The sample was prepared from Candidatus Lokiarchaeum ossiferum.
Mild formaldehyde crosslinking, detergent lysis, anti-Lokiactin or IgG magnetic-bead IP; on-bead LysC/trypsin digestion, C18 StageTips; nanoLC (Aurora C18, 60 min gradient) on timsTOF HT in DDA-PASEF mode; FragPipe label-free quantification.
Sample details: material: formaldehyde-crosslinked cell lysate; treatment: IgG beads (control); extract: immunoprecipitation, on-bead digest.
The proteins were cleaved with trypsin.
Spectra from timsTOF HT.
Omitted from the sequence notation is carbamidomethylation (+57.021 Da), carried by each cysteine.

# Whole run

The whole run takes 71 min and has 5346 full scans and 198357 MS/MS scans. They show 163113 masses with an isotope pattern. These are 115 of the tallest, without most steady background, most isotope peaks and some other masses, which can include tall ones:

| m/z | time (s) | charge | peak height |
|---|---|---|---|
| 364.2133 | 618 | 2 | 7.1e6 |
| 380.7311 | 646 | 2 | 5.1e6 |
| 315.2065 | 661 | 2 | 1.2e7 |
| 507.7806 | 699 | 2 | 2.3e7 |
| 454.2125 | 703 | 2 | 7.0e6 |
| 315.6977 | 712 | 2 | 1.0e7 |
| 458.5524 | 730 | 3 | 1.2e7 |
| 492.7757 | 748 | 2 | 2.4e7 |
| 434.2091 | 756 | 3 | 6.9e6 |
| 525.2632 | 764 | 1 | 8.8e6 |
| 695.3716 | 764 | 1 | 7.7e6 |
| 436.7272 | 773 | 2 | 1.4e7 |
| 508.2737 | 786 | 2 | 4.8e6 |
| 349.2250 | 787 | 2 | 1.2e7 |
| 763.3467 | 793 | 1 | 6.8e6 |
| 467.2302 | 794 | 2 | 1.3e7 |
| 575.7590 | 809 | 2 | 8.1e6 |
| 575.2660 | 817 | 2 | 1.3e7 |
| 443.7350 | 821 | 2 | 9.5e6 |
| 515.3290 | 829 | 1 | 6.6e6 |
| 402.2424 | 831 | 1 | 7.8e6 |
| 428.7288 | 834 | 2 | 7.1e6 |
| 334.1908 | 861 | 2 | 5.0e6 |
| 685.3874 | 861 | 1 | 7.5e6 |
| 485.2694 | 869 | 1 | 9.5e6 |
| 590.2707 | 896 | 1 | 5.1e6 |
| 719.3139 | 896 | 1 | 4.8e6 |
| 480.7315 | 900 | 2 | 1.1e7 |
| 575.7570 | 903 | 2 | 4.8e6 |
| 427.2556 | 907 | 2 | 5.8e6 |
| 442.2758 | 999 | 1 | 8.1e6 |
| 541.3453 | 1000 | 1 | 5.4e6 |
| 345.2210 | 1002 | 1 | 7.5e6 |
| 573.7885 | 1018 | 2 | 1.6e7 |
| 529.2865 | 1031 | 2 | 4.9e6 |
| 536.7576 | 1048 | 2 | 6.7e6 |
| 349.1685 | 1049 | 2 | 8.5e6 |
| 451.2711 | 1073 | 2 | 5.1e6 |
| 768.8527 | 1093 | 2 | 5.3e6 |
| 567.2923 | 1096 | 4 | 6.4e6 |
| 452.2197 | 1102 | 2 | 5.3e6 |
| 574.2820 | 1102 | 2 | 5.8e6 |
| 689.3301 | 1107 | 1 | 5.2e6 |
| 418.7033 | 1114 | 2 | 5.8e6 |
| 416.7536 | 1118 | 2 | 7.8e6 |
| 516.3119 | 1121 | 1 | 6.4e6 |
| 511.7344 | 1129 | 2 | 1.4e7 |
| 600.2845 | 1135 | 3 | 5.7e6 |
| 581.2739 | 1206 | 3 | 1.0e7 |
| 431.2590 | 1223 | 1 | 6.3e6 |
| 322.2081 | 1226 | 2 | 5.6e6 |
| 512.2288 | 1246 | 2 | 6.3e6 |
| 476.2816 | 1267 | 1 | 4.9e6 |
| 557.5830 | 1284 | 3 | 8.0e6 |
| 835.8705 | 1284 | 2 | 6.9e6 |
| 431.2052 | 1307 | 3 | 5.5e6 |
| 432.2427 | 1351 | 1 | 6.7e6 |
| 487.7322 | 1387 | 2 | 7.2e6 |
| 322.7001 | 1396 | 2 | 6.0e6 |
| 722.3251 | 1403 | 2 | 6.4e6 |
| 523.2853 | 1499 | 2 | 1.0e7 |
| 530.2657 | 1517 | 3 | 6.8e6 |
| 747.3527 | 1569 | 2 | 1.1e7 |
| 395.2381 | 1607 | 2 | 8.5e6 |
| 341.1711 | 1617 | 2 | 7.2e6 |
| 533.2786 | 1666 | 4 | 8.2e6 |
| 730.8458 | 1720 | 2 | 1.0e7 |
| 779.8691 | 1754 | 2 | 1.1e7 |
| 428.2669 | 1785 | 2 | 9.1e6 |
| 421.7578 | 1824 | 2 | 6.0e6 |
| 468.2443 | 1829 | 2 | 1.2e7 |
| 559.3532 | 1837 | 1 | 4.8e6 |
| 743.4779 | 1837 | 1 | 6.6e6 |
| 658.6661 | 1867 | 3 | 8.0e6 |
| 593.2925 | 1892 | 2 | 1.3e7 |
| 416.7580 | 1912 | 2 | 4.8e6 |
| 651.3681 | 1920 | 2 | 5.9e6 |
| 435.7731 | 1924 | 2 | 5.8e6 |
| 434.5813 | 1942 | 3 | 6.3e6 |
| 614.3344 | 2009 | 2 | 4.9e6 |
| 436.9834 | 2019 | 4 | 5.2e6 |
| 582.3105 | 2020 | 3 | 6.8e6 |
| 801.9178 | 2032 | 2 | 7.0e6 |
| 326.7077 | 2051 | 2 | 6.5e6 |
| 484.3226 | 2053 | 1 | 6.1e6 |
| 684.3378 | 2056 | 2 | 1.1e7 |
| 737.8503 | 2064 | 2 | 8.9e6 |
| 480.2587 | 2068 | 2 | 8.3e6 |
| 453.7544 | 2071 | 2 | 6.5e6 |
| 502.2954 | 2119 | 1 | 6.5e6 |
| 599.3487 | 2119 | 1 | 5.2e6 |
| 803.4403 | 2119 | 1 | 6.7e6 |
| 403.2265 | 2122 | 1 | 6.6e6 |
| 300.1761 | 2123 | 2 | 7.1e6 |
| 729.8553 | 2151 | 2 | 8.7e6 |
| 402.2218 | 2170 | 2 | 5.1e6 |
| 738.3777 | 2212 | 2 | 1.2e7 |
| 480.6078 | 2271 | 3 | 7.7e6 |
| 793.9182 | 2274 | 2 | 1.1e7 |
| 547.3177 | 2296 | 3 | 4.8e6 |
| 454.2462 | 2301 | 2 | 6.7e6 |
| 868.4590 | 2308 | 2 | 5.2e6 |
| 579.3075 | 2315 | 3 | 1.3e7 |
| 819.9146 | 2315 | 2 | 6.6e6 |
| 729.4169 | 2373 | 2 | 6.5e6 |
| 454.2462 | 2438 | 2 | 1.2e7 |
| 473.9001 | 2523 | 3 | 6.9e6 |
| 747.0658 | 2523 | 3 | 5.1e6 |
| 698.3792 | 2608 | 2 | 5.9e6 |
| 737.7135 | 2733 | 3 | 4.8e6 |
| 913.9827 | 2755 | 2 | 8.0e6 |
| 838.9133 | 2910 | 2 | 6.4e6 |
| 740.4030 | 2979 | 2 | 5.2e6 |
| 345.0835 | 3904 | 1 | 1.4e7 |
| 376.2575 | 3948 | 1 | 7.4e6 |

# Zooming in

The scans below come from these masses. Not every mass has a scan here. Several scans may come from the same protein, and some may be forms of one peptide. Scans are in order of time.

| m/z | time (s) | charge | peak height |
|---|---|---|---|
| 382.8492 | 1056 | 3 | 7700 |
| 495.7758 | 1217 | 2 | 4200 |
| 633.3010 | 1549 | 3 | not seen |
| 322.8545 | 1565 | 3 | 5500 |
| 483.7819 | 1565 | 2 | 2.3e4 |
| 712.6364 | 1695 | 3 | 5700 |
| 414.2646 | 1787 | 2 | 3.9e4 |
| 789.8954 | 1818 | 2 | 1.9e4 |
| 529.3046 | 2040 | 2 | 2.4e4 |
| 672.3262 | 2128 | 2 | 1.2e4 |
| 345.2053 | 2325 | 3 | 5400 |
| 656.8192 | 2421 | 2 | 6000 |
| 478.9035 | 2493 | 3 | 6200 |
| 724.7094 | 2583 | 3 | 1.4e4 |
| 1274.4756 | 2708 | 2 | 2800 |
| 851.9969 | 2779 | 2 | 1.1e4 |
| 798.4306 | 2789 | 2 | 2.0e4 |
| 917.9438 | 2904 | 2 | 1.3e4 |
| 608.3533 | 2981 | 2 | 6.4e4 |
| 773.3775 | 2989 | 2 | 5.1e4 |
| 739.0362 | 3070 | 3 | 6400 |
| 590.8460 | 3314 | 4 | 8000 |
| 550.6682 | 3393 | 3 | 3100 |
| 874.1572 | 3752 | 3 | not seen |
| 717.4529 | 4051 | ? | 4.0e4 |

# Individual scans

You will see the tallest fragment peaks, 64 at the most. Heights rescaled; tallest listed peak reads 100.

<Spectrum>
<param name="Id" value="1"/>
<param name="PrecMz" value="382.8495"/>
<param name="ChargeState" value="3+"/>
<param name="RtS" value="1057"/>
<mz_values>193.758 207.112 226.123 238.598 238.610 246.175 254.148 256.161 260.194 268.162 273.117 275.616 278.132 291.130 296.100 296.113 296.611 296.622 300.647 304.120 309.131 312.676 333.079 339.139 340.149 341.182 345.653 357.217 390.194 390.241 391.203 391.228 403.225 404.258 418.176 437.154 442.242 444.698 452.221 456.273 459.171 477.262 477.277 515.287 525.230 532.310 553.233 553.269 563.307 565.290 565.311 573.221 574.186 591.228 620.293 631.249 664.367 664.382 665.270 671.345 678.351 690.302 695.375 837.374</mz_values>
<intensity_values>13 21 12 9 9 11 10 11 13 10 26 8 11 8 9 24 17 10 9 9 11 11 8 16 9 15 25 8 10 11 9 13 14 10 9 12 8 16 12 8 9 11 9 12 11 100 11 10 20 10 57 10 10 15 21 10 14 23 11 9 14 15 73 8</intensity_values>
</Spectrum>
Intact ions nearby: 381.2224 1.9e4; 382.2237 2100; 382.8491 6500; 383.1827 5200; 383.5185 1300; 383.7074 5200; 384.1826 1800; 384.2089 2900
Peak identities: 296.113 b5^2, 339.139 b3, 345.653 b6^2, 459.171 b4-NH3, 573.221 b5-H2O, 591.228 b5, 671.345 y5, 690.302 b6, 837.374 b7
Best candidate: HSNHDVFYK
Conf.: 0.90
Other contenders: none
From: Uncharacterized protein (NEF87_000115, A0ABY6HJX2)

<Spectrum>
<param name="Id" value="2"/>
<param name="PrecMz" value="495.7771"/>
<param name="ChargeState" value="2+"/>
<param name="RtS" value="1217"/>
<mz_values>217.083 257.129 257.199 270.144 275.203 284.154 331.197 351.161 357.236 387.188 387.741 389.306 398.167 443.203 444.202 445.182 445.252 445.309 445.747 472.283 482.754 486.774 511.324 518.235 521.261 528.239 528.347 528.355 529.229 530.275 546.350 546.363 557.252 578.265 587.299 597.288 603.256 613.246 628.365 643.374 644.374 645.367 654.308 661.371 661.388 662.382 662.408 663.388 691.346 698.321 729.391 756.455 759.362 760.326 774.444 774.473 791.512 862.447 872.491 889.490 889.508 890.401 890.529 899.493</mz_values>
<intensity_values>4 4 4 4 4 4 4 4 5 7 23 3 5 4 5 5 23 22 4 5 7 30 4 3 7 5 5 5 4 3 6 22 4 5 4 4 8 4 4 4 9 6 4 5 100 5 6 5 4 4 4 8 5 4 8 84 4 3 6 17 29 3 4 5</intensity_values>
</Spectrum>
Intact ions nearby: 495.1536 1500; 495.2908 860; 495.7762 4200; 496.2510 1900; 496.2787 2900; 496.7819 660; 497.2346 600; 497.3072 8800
Peak identities: 217.083 b2, 257.199 y2-H2O, 275.203 y2, 331.197 y6^2, 387.188 internal LDTG, 387.741 y7^2, 445.252 y8^2, 445.309 y4, 486.774 p-H2O^2, 528.239 b5-H2O, 528.347 y5-H2O, 546.363 y5, 603.256 b6, 643.374 y6-H2O, 661.388 y6, 756.455 y7-H2O, 774.473 y7, 889.490 y8
Best candidate: TDLDTGLKK
Conf.: 0.99
Other contenders: none
From: GDP-L-fucose synthase (NEF87_003990, A0ABY6HWA6)

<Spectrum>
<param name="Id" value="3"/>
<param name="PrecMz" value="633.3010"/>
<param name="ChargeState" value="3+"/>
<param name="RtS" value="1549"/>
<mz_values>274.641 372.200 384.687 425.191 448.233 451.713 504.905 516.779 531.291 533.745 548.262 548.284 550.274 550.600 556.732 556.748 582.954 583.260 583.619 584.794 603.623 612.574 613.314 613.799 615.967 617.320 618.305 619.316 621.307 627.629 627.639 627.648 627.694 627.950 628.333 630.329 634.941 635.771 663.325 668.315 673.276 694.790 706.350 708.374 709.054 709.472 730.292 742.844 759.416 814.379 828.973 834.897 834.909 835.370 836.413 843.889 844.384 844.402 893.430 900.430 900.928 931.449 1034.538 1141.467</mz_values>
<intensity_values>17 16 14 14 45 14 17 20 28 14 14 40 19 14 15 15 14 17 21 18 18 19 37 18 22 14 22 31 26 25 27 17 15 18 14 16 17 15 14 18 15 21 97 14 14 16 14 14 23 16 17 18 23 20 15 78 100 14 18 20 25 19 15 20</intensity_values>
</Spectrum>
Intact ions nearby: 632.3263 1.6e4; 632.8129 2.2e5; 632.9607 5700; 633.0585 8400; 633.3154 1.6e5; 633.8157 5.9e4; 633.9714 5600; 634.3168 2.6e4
Peak identities: -
Best candidate: none found

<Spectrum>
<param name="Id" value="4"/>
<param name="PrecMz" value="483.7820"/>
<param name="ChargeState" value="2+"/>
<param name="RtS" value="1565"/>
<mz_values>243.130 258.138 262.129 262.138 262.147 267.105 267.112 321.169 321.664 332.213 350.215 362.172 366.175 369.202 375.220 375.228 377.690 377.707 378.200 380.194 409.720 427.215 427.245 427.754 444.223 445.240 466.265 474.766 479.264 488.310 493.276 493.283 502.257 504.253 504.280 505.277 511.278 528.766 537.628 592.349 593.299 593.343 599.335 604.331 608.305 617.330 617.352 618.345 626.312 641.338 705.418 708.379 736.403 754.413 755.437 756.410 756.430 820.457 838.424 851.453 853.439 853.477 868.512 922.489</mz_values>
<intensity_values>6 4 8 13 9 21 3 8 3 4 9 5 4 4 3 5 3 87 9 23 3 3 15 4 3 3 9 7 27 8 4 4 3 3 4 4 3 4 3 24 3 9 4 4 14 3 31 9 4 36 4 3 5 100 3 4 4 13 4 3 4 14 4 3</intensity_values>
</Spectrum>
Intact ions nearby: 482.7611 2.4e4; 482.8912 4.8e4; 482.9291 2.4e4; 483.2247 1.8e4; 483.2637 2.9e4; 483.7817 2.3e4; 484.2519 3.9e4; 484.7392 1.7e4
Peak identities: 262.138 y2, 332.213 b3-H2O, 350.215 b3, 366.175 internal VHE, 369.202 y6-NH3^2, 375.220 y3, 377.707 y6^2, 380.194 internal HEL, 427.245 y7^2, 479.264 b4, 488.310 y4, 493.276 internal HELI, 592.349 b5, 599.335 y5-H2O, 617.352 y5, 705.418 b6, 736.403 y6-H2O, 754.413 y6, 820.457 b7, 853.477 y7
Best candidate: LVHELIDK
Conf.: 0.99
Other contenders: none
From: Uncharacterized protein (NEF87_000115, A0ABY6HJX2)

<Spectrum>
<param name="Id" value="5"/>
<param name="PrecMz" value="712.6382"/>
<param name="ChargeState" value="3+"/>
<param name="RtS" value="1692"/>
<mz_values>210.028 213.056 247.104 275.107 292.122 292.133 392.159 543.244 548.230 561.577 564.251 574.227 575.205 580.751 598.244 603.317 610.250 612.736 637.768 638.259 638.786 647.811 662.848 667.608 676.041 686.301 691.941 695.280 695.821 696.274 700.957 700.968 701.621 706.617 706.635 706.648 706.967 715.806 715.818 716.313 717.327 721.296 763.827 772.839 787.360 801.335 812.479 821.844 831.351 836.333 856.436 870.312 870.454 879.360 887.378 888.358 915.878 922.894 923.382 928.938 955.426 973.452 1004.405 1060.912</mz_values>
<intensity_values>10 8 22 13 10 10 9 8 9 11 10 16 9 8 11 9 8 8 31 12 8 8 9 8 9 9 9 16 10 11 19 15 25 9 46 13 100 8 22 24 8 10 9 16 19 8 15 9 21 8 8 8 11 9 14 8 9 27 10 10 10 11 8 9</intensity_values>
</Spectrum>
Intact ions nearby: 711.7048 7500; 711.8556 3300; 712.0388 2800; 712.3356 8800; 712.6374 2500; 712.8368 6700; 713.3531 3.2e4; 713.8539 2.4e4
Peak identities: 275.107 b2-NH3, 292.133 b2, 543.244 y9-NH3^2, 574.227 b5-H2O, 575.205 b5-NH3, 637.768 y11^2, 686.301 y6, 706.635 p-H2O^3, 706.967 p-NH3^3, 715.818 y13^2, 763.827 y14-H2O^2, 772.839 y14^2, 787.360 y7, 821.844 y15-NH3^2, 887.378 y16^2, 922.894 y17^2, 955.426 y8-H2O, 973.452 y8, 1004.405 y18^2
Best candidate: QYANDNGVDGEWTHDDATK
Conf.: 0.75
Other contenders: other (0.25)

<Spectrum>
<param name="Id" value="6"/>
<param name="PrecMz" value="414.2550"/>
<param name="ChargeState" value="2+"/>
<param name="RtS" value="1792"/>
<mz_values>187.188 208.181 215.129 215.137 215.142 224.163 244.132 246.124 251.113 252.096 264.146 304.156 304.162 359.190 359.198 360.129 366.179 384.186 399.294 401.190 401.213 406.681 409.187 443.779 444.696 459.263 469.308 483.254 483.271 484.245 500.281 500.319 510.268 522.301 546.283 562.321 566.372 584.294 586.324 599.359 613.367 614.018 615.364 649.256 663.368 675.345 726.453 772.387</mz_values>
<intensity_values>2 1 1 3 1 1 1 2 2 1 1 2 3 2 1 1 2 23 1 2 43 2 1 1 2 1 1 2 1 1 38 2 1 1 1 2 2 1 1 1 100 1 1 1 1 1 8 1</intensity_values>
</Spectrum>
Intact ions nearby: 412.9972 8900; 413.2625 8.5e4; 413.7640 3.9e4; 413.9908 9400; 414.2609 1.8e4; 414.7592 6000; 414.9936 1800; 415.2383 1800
Peak identities: 215.137 b2, 304.162 y2, 384.186 y3-NH3, 401.213 y3, 483.254 y4-NH3, 500.281 y4, 613.367 y5, 726.453 y6
Best candidate: TLIVPER
Conf.: 0.99
Other contenders: none
From: 3-isopropylmalate dehydratase large subunit (NEF87_000074, A0ABY6HMI2)

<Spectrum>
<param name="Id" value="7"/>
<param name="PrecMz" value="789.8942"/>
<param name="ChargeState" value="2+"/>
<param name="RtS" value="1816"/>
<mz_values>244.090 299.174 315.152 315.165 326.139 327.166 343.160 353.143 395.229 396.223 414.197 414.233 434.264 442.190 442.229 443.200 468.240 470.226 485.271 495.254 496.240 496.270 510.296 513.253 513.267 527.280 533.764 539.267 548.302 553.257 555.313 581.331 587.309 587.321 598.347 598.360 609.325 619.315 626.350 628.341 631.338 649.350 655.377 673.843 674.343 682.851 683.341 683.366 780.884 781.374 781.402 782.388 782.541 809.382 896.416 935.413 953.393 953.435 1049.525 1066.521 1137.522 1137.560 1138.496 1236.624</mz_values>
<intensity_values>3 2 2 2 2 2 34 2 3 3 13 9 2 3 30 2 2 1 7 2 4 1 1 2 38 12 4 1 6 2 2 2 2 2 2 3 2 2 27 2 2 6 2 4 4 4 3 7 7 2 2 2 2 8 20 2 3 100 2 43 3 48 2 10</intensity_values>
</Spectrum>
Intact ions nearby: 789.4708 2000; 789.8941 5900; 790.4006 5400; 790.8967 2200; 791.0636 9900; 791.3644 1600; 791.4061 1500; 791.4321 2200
Peak identities: 244.090 internal DQ, 299.174 internal QVA, 315.165 a3, 326.139 b3-NH3, 343.160 b3, 414.197 internal DQVA, 414.233 a4, 434.264 y4, 442.229 b4, 485.271 a5, 495.254 b5-H2O, 496.240 b5-NH3, 513.267 b5, 533.764 y10^2, 548.302 y5, 598.360 a6, 609.325 b6-NH3, 626.350 b6, 631.338 y6-H2O, 649.350 y6, 655.377 a7, 673.843 y13-H2O^2, 674.343 y13-H2O^2 13C, 682.851 y13^2, 683.366 b7, 780.884 p-H2O^2, 781.374 p-NH3^2, 809.382 y7, 896.416 y8, 935.413 y9-H2O, 953.435 y9, 1066.521 y10, 1137.560 y11, 1236.624 y12
Best candidate: VDQVAIGSCTNSSLK
Conf.: 0.99
Other contenders: none
From: 3-isopropylmalate dehydratase large subunit (NEF87_000074, A0ABY6HMI2)

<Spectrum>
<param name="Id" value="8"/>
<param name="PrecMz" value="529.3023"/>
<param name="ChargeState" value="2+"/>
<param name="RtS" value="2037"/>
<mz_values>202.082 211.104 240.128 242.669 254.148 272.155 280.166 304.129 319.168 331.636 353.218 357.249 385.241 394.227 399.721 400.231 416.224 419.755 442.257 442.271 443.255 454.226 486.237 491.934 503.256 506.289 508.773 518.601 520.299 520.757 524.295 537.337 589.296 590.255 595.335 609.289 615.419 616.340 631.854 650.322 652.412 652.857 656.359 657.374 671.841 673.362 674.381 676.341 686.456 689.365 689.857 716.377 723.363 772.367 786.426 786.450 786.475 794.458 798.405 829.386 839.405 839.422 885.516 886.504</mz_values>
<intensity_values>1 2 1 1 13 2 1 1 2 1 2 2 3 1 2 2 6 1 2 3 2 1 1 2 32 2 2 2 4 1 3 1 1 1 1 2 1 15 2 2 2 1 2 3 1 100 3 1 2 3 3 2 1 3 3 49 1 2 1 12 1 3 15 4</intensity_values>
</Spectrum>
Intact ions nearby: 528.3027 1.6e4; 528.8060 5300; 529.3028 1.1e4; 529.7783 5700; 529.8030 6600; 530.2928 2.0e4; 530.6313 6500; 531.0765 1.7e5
Peak identities: 254.148 b3-H2O, 272.155 b3, 319.168 y3, 357.249 a4, 385.241 b4, 416.224 y4, 442.271 b5, 443.255 y9^2, 486.237 y5-NH3, 503.256 y5, 520.299 p-H2O^2, 537.337 b6-H2O, 616.340 y6, 673.362 y7, 786.450 y8, 885.516 y9
Best candidate: ATVLGISPGSR
Conf.: 0.99
Other contenders: none
From: 3-isopropylmalate dehydratase large subunit (NEF87_000074, A0ABY6HMI2)

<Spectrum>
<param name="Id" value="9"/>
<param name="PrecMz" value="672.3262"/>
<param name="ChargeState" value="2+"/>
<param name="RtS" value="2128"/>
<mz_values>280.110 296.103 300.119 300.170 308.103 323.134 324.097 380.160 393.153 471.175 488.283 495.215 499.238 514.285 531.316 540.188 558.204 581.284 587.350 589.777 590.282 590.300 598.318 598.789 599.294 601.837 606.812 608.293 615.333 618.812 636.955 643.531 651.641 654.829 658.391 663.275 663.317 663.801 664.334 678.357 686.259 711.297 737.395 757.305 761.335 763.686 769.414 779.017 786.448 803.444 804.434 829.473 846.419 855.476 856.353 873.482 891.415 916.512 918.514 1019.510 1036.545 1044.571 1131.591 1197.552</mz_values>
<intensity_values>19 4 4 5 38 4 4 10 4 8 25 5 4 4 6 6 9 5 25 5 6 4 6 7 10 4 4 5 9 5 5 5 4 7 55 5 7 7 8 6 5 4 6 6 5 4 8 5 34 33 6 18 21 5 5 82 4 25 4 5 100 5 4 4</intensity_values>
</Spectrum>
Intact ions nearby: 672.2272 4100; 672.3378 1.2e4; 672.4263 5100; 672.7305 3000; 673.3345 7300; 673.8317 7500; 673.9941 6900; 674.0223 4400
Peak identities: 280.110 a2, 308.103 b2, 471.175 b3, 488.283 y4, 540.188 b4-H2O, 558.204 b4, 587.350 y5, 589.777 y10-H2O^2, 590.282 y10-NH3^2, 598.789 y10^2, 599.294 y10^2 13C, 658.391 y6, 663.317 p-H2O^2, 663.801 p-NH3^2, 686.259 b5, 757.305 b6, 769.414 y7-NH3, 786.448 y7, 855.476 y8-H2O, 856.353 b7, 873.482 y8, 1019.510 y9-NH3, 1036.545 y9, 1197.552 b10
Best candidate: FCYSQAVNNIK
Conf.: 0.99
Other contenders: none
From: Uncharacterized protein (NEF87_000115, A0ABY6HJX2)

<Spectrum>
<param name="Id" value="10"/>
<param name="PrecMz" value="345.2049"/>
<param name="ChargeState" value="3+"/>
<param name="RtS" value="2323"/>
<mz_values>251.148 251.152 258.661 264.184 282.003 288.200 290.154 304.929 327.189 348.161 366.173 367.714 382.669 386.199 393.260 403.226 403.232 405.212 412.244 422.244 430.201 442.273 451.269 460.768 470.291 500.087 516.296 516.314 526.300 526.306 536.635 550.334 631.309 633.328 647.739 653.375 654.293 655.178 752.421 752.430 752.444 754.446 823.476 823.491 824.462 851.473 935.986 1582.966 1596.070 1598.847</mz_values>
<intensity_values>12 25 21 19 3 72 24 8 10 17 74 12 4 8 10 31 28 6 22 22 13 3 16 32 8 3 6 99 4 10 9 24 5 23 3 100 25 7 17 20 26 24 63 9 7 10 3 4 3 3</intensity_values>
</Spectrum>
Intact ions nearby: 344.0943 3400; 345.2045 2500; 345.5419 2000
Peak identities: 251.152 internal HL, 258.661 y4^2, 288.200 y2, 327.189 y5^2, 367.714 y6-H2O^2, 386.199 y3-NH3, 403.232 y3, 412.244 y7^2, 460.768 y8^2, 516.314 y4, 653.375 y5, 752.444 y6, 823.476 y7
Best candidate: IPAVHLDIR
Conf.: 0.90
Other contenders: none
From: Uncharacterized protein (NEF87_000115, A0ABY6HJX2)

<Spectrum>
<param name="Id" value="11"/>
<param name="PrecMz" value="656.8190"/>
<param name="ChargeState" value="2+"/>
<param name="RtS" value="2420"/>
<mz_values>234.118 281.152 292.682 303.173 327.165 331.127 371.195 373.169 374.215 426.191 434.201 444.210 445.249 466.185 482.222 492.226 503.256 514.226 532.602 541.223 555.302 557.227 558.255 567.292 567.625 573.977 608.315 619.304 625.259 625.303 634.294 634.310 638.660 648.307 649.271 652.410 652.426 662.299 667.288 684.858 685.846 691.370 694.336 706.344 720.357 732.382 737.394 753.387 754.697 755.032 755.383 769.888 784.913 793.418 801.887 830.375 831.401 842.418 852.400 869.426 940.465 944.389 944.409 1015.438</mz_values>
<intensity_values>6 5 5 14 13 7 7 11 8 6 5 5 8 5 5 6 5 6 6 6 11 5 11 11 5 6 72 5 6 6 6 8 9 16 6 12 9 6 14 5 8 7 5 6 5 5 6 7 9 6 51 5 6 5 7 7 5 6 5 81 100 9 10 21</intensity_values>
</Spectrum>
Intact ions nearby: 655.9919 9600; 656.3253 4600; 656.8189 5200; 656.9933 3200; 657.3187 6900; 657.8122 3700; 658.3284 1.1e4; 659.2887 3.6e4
Peak identities: 303.173 y3, 373.169 b4, 374.215 y4, 426.191 b5-H2O, 444.210 b5, 445.249 y5, 541.223 b6-NH3, 558.255 b6, 608.315 y6, 648.307 p-NH3^2, 755.383 y7, 852.400 y8-NH3, 869.426 y8, 940.465 y9
Best candidate: DGSLANFYAAGAR
Conf.: 0.99
Other contenders: none
From: 3-isopropylmalate dehydratase large subunit (NEF87_000074, A0ABY6HMI2)

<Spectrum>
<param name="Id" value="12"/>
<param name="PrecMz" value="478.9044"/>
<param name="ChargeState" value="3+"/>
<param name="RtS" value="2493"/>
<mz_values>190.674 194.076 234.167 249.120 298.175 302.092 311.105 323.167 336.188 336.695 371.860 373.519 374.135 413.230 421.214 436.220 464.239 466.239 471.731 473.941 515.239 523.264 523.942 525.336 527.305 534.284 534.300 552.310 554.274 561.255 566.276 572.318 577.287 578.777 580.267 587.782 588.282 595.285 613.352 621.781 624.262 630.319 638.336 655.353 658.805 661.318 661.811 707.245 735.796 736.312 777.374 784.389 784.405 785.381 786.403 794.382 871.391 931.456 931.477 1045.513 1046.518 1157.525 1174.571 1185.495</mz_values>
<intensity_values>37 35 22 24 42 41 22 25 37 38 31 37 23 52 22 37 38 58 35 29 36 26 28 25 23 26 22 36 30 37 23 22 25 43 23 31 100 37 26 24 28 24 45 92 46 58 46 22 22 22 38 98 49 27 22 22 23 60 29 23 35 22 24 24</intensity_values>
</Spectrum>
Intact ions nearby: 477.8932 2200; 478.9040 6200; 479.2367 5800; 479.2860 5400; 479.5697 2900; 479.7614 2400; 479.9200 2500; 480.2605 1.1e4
Peak identities: 413.230 y3, 466.239 y7^2, 523.264 y8^2, 578.777 y9-H2O^2, 580.267 b9^2, 587.782 y9^2, 621.781 b10-H2O^2, 638.336 y5-NH3, 655.353 y5, 661.318 y10^2, 784.389 y6, 931.456 y7, 1045.513 y8, 1157.525 y9-NH3, 1174.571 y9
Best candidate: LFENFEELHTR
Conf.: 0.99
Other contenders: none
From: DUF655 domain-containing protein (NEF87_002939, A0ABY6HVR9)

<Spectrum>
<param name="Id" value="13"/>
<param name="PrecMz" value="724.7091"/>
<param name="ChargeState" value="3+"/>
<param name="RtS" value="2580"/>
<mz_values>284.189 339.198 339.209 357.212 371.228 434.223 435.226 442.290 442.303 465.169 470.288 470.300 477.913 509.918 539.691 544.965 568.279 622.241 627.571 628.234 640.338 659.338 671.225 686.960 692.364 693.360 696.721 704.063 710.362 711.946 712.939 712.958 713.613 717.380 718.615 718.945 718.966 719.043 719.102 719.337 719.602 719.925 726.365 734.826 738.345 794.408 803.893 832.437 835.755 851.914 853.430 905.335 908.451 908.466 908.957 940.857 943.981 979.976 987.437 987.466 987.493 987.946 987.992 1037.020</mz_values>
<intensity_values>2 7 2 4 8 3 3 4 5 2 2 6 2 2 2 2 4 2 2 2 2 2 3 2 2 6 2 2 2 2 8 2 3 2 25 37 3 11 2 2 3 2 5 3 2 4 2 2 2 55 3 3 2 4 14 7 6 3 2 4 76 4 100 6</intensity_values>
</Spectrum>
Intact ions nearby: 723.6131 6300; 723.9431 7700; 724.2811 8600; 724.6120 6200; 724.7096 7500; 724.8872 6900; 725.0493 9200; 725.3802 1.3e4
Peak identities: -
Best candidate: none found

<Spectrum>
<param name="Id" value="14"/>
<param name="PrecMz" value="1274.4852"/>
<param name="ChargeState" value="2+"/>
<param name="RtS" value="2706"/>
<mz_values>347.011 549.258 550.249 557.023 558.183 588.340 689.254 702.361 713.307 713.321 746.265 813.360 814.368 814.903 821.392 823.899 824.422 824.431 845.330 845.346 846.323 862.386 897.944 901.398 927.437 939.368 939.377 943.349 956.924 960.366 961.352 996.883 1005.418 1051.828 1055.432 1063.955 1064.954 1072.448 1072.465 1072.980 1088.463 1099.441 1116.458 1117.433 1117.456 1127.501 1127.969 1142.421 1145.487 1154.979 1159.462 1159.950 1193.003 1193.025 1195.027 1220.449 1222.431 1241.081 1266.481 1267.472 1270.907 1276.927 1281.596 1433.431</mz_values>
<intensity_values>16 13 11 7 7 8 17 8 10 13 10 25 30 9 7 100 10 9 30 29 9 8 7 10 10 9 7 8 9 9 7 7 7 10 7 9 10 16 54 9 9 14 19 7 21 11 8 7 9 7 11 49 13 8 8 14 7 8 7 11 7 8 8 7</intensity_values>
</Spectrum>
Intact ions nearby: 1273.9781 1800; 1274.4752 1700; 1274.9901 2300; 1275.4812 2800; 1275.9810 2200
Peak identities: -
Best candidate: unidentified

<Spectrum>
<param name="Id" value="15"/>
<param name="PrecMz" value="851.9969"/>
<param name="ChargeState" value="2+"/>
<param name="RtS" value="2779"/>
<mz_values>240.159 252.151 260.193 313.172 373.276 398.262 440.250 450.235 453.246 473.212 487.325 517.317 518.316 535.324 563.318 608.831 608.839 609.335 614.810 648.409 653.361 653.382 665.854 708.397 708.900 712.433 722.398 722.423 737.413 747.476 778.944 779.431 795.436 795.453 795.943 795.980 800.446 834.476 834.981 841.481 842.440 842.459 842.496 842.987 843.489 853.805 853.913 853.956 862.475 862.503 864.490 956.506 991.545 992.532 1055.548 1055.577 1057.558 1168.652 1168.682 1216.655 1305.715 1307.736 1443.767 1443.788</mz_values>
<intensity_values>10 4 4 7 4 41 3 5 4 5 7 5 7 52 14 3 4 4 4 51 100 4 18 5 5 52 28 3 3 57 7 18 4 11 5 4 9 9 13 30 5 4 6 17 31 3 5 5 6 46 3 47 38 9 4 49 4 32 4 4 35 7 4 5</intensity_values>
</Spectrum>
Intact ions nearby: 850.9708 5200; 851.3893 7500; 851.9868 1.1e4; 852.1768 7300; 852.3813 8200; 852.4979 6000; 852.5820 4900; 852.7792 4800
Peak identities: -
Best candidate: no peptide assigned

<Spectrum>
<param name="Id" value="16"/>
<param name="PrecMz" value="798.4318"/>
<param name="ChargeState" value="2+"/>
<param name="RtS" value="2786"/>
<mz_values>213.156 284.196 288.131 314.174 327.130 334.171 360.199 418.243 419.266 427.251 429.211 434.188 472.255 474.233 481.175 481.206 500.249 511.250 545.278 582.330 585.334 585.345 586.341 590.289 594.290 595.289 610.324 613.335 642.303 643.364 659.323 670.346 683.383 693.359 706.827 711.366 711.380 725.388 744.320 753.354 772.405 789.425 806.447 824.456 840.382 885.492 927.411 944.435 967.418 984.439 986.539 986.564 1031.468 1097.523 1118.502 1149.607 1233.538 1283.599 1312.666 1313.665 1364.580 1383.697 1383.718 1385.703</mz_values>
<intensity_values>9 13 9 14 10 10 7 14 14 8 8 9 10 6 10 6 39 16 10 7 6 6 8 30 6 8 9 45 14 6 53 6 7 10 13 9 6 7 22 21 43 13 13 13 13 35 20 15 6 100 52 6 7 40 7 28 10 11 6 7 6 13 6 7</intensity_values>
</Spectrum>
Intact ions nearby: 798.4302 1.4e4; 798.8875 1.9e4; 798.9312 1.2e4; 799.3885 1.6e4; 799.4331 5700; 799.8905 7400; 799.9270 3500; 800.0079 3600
Peak identities: -
Best candidate: not identified

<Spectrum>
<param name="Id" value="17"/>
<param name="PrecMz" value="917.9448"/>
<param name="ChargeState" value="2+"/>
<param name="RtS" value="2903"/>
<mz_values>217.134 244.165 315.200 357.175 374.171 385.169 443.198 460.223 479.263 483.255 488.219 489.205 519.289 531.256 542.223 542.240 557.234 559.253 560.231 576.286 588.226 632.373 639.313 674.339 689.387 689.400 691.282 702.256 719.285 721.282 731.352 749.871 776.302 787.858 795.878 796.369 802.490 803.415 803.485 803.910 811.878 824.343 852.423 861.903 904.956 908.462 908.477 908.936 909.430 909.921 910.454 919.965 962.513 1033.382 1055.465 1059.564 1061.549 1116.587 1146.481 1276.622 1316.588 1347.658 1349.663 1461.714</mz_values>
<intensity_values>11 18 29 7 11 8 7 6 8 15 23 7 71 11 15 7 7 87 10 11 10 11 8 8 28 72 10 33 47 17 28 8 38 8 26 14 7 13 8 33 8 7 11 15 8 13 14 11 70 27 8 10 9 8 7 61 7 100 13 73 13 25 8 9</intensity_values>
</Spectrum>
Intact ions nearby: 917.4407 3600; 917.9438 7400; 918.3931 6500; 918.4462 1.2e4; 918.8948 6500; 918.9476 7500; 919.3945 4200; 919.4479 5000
Peak identities: 217.134 a2, 244.165 y2, 315.200 y3, 357.175 internal LEN, 374.171 b3, 460.223 a4, 488.219 b4, 519.289 y5, 531.256 a5, 542.223 b5-NH3, 559.253 b5, 632.373 y6, 674.339 y13^2, 689.400 y7, 702.256 b6-NH3, 719.285 b6, 731.352 y14^2, 776.302 b7, 795.878 y15^2, 802.490 y8, 852.423 y16^2, 908.936 p-H2O^2, 909.430 p-NH3^2, 962.513 y9, 1033.382 b9, 1059.564 y10, 1116.587 y11, 1146.481 b10, 1276.622 y12, 1316.588 b12, 1347.658 y13, 1461.714 y14
Best candidate: MLENACGPCIGIGFAPK
Conf.: 0.99
Other contenders: none
From: 3-isopropylmalate dehydratase large subunit (NEF87_000074, A0ABY6HMI2)

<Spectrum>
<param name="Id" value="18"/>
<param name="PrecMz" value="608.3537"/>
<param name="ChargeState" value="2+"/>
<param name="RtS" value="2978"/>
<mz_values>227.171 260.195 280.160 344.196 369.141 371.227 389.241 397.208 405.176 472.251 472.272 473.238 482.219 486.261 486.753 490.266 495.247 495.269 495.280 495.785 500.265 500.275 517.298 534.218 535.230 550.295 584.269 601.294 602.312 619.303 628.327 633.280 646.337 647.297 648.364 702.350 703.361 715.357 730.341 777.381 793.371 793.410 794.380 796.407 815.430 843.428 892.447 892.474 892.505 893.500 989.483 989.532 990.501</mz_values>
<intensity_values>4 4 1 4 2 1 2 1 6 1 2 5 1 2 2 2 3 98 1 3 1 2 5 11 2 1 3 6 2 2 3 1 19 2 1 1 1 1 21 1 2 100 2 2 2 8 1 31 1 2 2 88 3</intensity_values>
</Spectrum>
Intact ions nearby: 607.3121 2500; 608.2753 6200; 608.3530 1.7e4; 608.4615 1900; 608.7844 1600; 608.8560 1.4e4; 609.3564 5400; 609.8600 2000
Peak identities: 227.171 b2, 260.195 y2, 344.196 internal PVF, 371.227 y3-H2O, 389.241 y3, 397.208 y6^2, 405.176 internal FEQ, 473.238 internal PVFE, 486.261 y8-H2O^2, 486.753 y8-NH3^2, 495.269 y8^2, 500.275 y4-NH3, 517.298 y4, 534.218 internal FEQE, 601.294 internal PVFEQ, 628.327 y5-H2O, 646.337 y5, 730.341 internal PVFEQE, 793.410 y6, 892.474 y7, 989.532 y8
Best candidate: LIPVFEQELK
Conf.: 0.99
Other contenders: none
From: NADH-quinone oxidoreductase subunit NuoE (NEF87_001207, A0ABY6HPU9)

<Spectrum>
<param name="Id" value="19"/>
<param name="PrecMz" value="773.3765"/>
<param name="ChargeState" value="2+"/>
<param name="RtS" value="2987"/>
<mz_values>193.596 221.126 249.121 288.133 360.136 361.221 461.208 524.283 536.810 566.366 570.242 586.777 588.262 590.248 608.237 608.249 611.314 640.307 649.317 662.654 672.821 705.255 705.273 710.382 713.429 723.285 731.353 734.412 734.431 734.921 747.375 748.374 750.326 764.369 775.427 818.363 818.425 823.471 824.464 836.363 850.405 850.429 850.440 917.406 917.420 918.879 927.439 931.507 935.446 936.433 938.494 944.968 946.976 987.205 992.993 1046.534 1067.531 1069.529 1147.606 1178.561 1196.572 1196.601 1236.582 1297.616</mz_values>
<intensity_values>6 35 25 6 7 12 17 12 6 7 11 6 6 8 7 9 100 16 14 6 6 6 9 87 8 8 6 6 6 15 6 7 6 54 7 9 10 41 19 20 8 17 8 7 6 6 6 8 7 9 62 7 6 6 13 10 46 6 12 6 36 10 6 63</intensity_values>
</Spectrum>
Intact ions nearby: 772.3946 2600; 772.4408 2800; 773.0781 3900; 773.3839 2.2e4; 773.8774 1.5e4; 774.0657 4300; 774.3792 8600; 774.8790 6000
Peak identities: 221.126 a2, 249.121 b2, 361.221 y3, 461.208 b4-H2O, 524.283 y4, 590.248 b5-H2O, 608.249 b5, 611.314 y5, 640.307 y11-H2O^2, 649.317 y11^2, 705.273 b6-H2O, 710.382 y6, 723.285 b6, 764.369 p-H2O^2, 818.363 b7-H2O, 823.471 y7, 836.363 b7, 917.420 b8-H2O, 935.446 b8, 938.494 y8, 1067.531 y9, 1178.561 y10-H2O, 1196.572 y10, 1297.616 y11
Best candidate: TFTEEDLVSYVSR
Conf.: 0.99
Other contenders: none
From: Uncharacterized protein (NEF87_000115, A0ABY6HJX2)

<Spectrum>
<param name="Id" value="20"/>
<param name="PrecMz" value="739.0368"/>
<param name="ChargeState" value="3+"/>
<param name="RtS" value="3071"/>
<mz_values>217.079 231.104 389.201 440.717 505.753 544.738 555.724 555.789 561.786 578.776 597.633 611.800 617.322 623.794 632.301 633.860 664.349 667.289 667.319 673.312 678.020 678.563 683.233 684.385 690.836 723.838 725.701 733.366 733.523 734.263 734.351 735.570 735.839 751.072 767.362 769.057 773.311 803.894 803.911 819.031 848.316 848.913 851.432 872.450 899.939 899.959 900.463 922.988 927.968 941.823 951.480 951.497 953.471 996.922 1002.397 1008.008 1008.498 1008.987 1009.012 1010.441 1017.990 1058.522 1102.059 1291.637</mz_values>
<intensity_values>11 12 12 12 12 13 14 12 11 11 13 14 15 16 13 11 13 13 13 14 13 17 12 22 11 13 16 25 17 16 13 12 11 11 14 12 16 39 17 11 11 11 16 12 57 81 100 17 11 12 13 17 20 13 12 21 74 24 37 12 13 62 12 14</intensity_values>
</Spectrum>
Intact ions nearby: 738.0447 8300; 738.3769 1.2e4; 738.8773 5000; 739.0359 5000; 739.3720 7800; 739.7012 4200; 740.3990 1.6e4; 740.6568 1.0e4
Peak identities: 733.366 p-NH3^3, 851.432 y15^2, 899.959 y16^2, 900.463 y16^2 13C, 1058.522 y19^2
Best candidate: VTDTPGYDTHGLPIEVMIEK
Conf.: 0.90
Other contenders: none
From: Isoleucine--tRNA ligase (NEF87_004628, A0ABY6HXU0)

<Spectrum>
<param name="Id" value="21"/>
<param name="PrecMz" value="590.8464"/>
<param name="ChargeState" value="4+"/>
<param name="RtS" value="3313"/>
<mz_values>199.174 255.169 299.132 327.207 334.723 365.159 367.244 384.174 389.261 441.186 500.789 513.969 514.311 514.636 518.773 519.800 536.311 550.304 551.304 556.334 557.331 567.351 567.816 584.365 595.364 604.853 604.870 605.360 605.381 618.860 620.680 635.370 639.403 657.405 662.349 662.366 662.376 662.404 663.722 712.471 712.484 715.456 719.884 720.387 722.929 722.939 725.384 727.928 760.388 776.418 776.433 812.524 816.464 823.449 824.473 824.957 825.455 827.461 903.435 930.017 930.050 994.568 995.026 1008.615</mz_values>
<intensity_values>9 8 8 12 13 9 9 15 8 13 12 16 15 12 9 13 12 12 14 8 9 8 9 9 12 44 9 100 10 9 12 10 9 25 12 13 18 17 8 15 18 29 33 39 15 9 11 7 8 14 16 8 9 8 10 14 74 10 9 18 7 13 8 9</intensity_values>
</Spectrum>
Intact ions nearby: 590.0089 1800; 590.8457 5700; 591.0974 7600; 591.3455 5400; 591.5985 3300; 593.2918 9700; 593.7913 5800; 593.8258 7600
Peak identities: 550.304 y14^3, 556.334 y9^2, 604.853 y10^2, 662.376 y11^2, 712.471 b6, 719.884 y12^2, 720.387 y12^2 13C, 776.433 y13^2, 824.957 y14^2, 930.017 y16^2
Best candidate: IIFKPLPIDDPILRQPDLTR
Conf.: 0.90
Other contenders: none
From: GDP-L-fucose synthase (NEF87_003990, A0ABY6HWA6)

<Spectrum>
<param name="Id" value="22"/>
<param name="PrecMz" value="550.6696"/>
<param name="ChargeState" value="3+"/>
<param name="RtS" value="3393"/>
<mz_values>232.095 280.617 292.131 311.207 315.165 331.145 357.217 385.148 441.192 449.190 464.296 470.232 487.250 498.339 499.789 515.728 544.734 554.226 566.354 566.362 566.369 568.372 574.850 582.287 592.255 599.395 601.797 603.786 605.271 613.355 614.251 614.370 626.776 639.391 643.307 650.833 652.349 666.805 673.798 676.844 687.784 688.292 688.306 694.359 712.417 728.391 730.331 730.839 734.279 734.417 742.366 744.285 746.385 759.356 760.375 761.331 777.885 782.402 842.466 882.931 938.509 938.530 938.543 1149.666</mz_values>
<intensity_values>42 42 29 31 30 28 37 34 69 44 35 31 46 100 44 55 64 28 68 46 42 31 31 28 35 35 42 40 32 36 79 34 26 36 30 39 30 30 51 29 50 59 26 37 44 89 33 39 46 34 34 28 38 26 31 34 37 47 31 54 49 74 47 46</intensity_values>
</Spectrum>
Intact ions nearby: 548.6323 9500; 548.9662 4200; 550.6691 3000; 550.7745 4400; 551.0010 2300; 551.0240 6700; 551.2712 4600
Peak identities: 498.339 y4, 599.395 b5, 712.417 y12^2, 728.391 y6, 938.530 y8
Best candidate: IIFKPLPIDDPILR
Conf.: 0.90
Other contenders: none
From: GDP-L-fucose synthase (NEF87_003990, A0ABY6HWA6)

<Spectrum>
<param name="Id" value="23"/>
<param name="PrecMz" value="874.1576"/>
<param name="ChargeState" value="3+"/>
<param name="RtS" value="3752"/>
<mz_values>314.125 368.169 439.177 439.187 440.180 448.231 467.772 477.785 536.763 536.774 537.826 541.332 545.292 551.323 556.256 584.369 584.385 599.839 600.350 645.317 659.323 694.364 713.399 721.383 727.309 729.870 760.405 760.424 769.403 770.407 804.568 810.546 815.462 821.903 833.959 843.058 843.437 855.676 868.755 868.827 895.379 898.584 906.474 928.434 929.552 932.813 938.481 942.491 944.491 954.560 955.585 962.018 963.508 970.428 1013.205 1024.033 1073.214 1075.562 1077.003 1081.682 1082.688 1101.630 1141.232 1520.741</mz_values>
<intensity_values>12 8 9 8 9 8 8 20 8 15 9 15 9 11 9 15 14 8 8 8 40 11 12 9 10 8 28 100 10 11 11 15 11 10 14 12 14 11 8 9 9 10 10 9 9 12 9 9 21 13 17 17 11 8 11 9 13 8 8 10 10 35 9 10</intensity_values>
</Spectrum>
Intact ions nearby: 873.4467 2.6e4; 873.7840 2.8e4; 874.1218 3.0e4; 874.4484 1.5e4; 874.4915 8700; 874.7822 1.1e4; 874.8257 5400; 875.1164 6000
Peak identities: 477.785 b8^2, 541.332 y10^2, 551.323 b9^2, 584.369 y5, 599.839 b10^2, 760.424 y14^2, 770.407 b13^2, 810.546 y7, 833.959 y15^2, 954.560 b8, 962.018 y17^2, 1101.630 b9
Best candidate: KITEILQQFPPEDPSSLIPVLQK
Conf.: 0.90
Other contenders: none
From: NADH-quinone oxidoreductase subunit NuoE (NEF87_001207, A0ABY6HPU9)

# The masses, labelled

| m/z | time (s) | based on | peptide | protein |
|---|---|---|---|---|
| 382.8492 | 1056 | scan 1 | HSNHDVFYK | Uncharacterized protein (A0ABY6HJX2) |
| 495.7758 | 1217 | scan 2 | TDLDTGLKK | GDP-L-fucose synthase (A0ABY6HWA6) |
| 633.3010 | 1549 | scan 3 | unassigned | - |
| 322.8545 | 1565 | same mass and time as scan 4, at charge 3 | LVHELIDK | Uncharacterized protein (A0ABY6HJX2) |
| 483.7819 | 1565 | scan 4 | LVHELIDK | Uncharacterized protein (A0ABY6HJX2) |
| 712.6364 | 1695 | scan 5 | QYANDNGVDGEWTHDDATK (uncertain) | - |
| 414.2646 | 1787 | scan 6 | TLIVPER | 3-isopropylmalate dehydratase large subunit (A0ABY6HMI2) |
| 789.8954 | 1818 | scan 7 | VDQVAIGSCTNSSLK | 3-isopropylmalate dehydratase large subunit (A0ABY6HMI2) |
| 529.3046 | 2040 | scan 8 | ATVLGISPGSR | 3-isopropylmalate dehydratase large subunit (A0ABY6HMI2) |
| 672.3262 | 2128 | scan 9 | FCYSQAVNNIK | Uncharacterized protein (A0ABY6HJX2) |
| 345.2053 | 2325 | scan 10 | IPAVHLDIR | Uncharacterized protein (A0ABY6HJX2) |
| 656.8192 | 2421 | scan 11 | DGSLANFYAAGAR | 3-isopropylmalate dehydratase large subunit (A0ABY6HMI2) |
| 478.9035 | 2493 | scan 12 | LFENFEELHTR | DUF655 domain-containing protein (A0ABY6HVR9) |
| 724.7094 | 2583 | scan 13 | unassigned | - |
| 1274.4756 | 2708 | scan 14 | unassigned | - |
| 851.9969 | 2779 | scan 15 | unassigned | - |
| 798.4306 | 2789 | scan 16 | unassigned | - |
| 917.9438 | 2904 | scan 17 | MLENACGPCIGIGFAPK | 3-isopropylmalate dehydratase large subunit (A0ABY6HMI2) |
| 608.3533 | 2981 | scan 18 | LIPVFEQELK | NADH-quinone oxidoreductase subunit NuoE (A0ABY6HPU9) |
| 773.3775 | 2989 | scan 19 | TFTEEDLVSYVSR | Uncharacterized protein (A0ABY6HJX2) |
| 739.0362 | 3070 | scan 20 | VTDTPGYDTHGLPIEVMIEK | Isoleucine--tRNA ligase (A0ABY6HXU0) |
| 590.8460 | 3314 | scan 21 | IIFKPLPIDDPILRQPDLTR | GDP-L-fucose synthase (A0ABY6HWA6) |
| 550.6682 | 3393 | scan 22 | IIFKPLPIDDPILR | GDP-L-fucose synthase (A0ABY6HWA6) |
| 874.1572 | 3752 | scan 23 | KITEILQQFPPEDPSSLIPVLQK | NADH-quinone oxidoreductase subunit NuoE (A0ABY6HPU9) |
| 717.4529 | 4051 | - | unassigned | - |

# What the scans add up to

- Scans 1, 4, 9, 10 and 19: 5 peptides of Uncharacterized protein (NEF87_000115, A0ABY6HJX2). These scans cover residues 2-14, 75-85, 129-136 and 139-156 of its 325 residues.
- Scans 2, 21 and 22: 3 peptides of GDP-L-fucose synthase (NEF87_003990, A0ABY6HWA6). These scans cover residues 305-324 and 335-343 of its 353 residues.
- Scans 6, 7, 8, 11 and 17: 5 peptides of 3-isopropylmalate dehydratase large subunit (NEF87_000074, A0ABY6HMI2). These scans cover residues 232-238, 320-334, 351-361 and 370-399 of its 675 residues.
- Scans 18 and 23: 2 peptides of NADH-quinone oxidoreductase subunit NuoE (NEF87_001207, A0ABY6HPU9). These scans cover residues 7-29 and 92-101 of its 153 residues.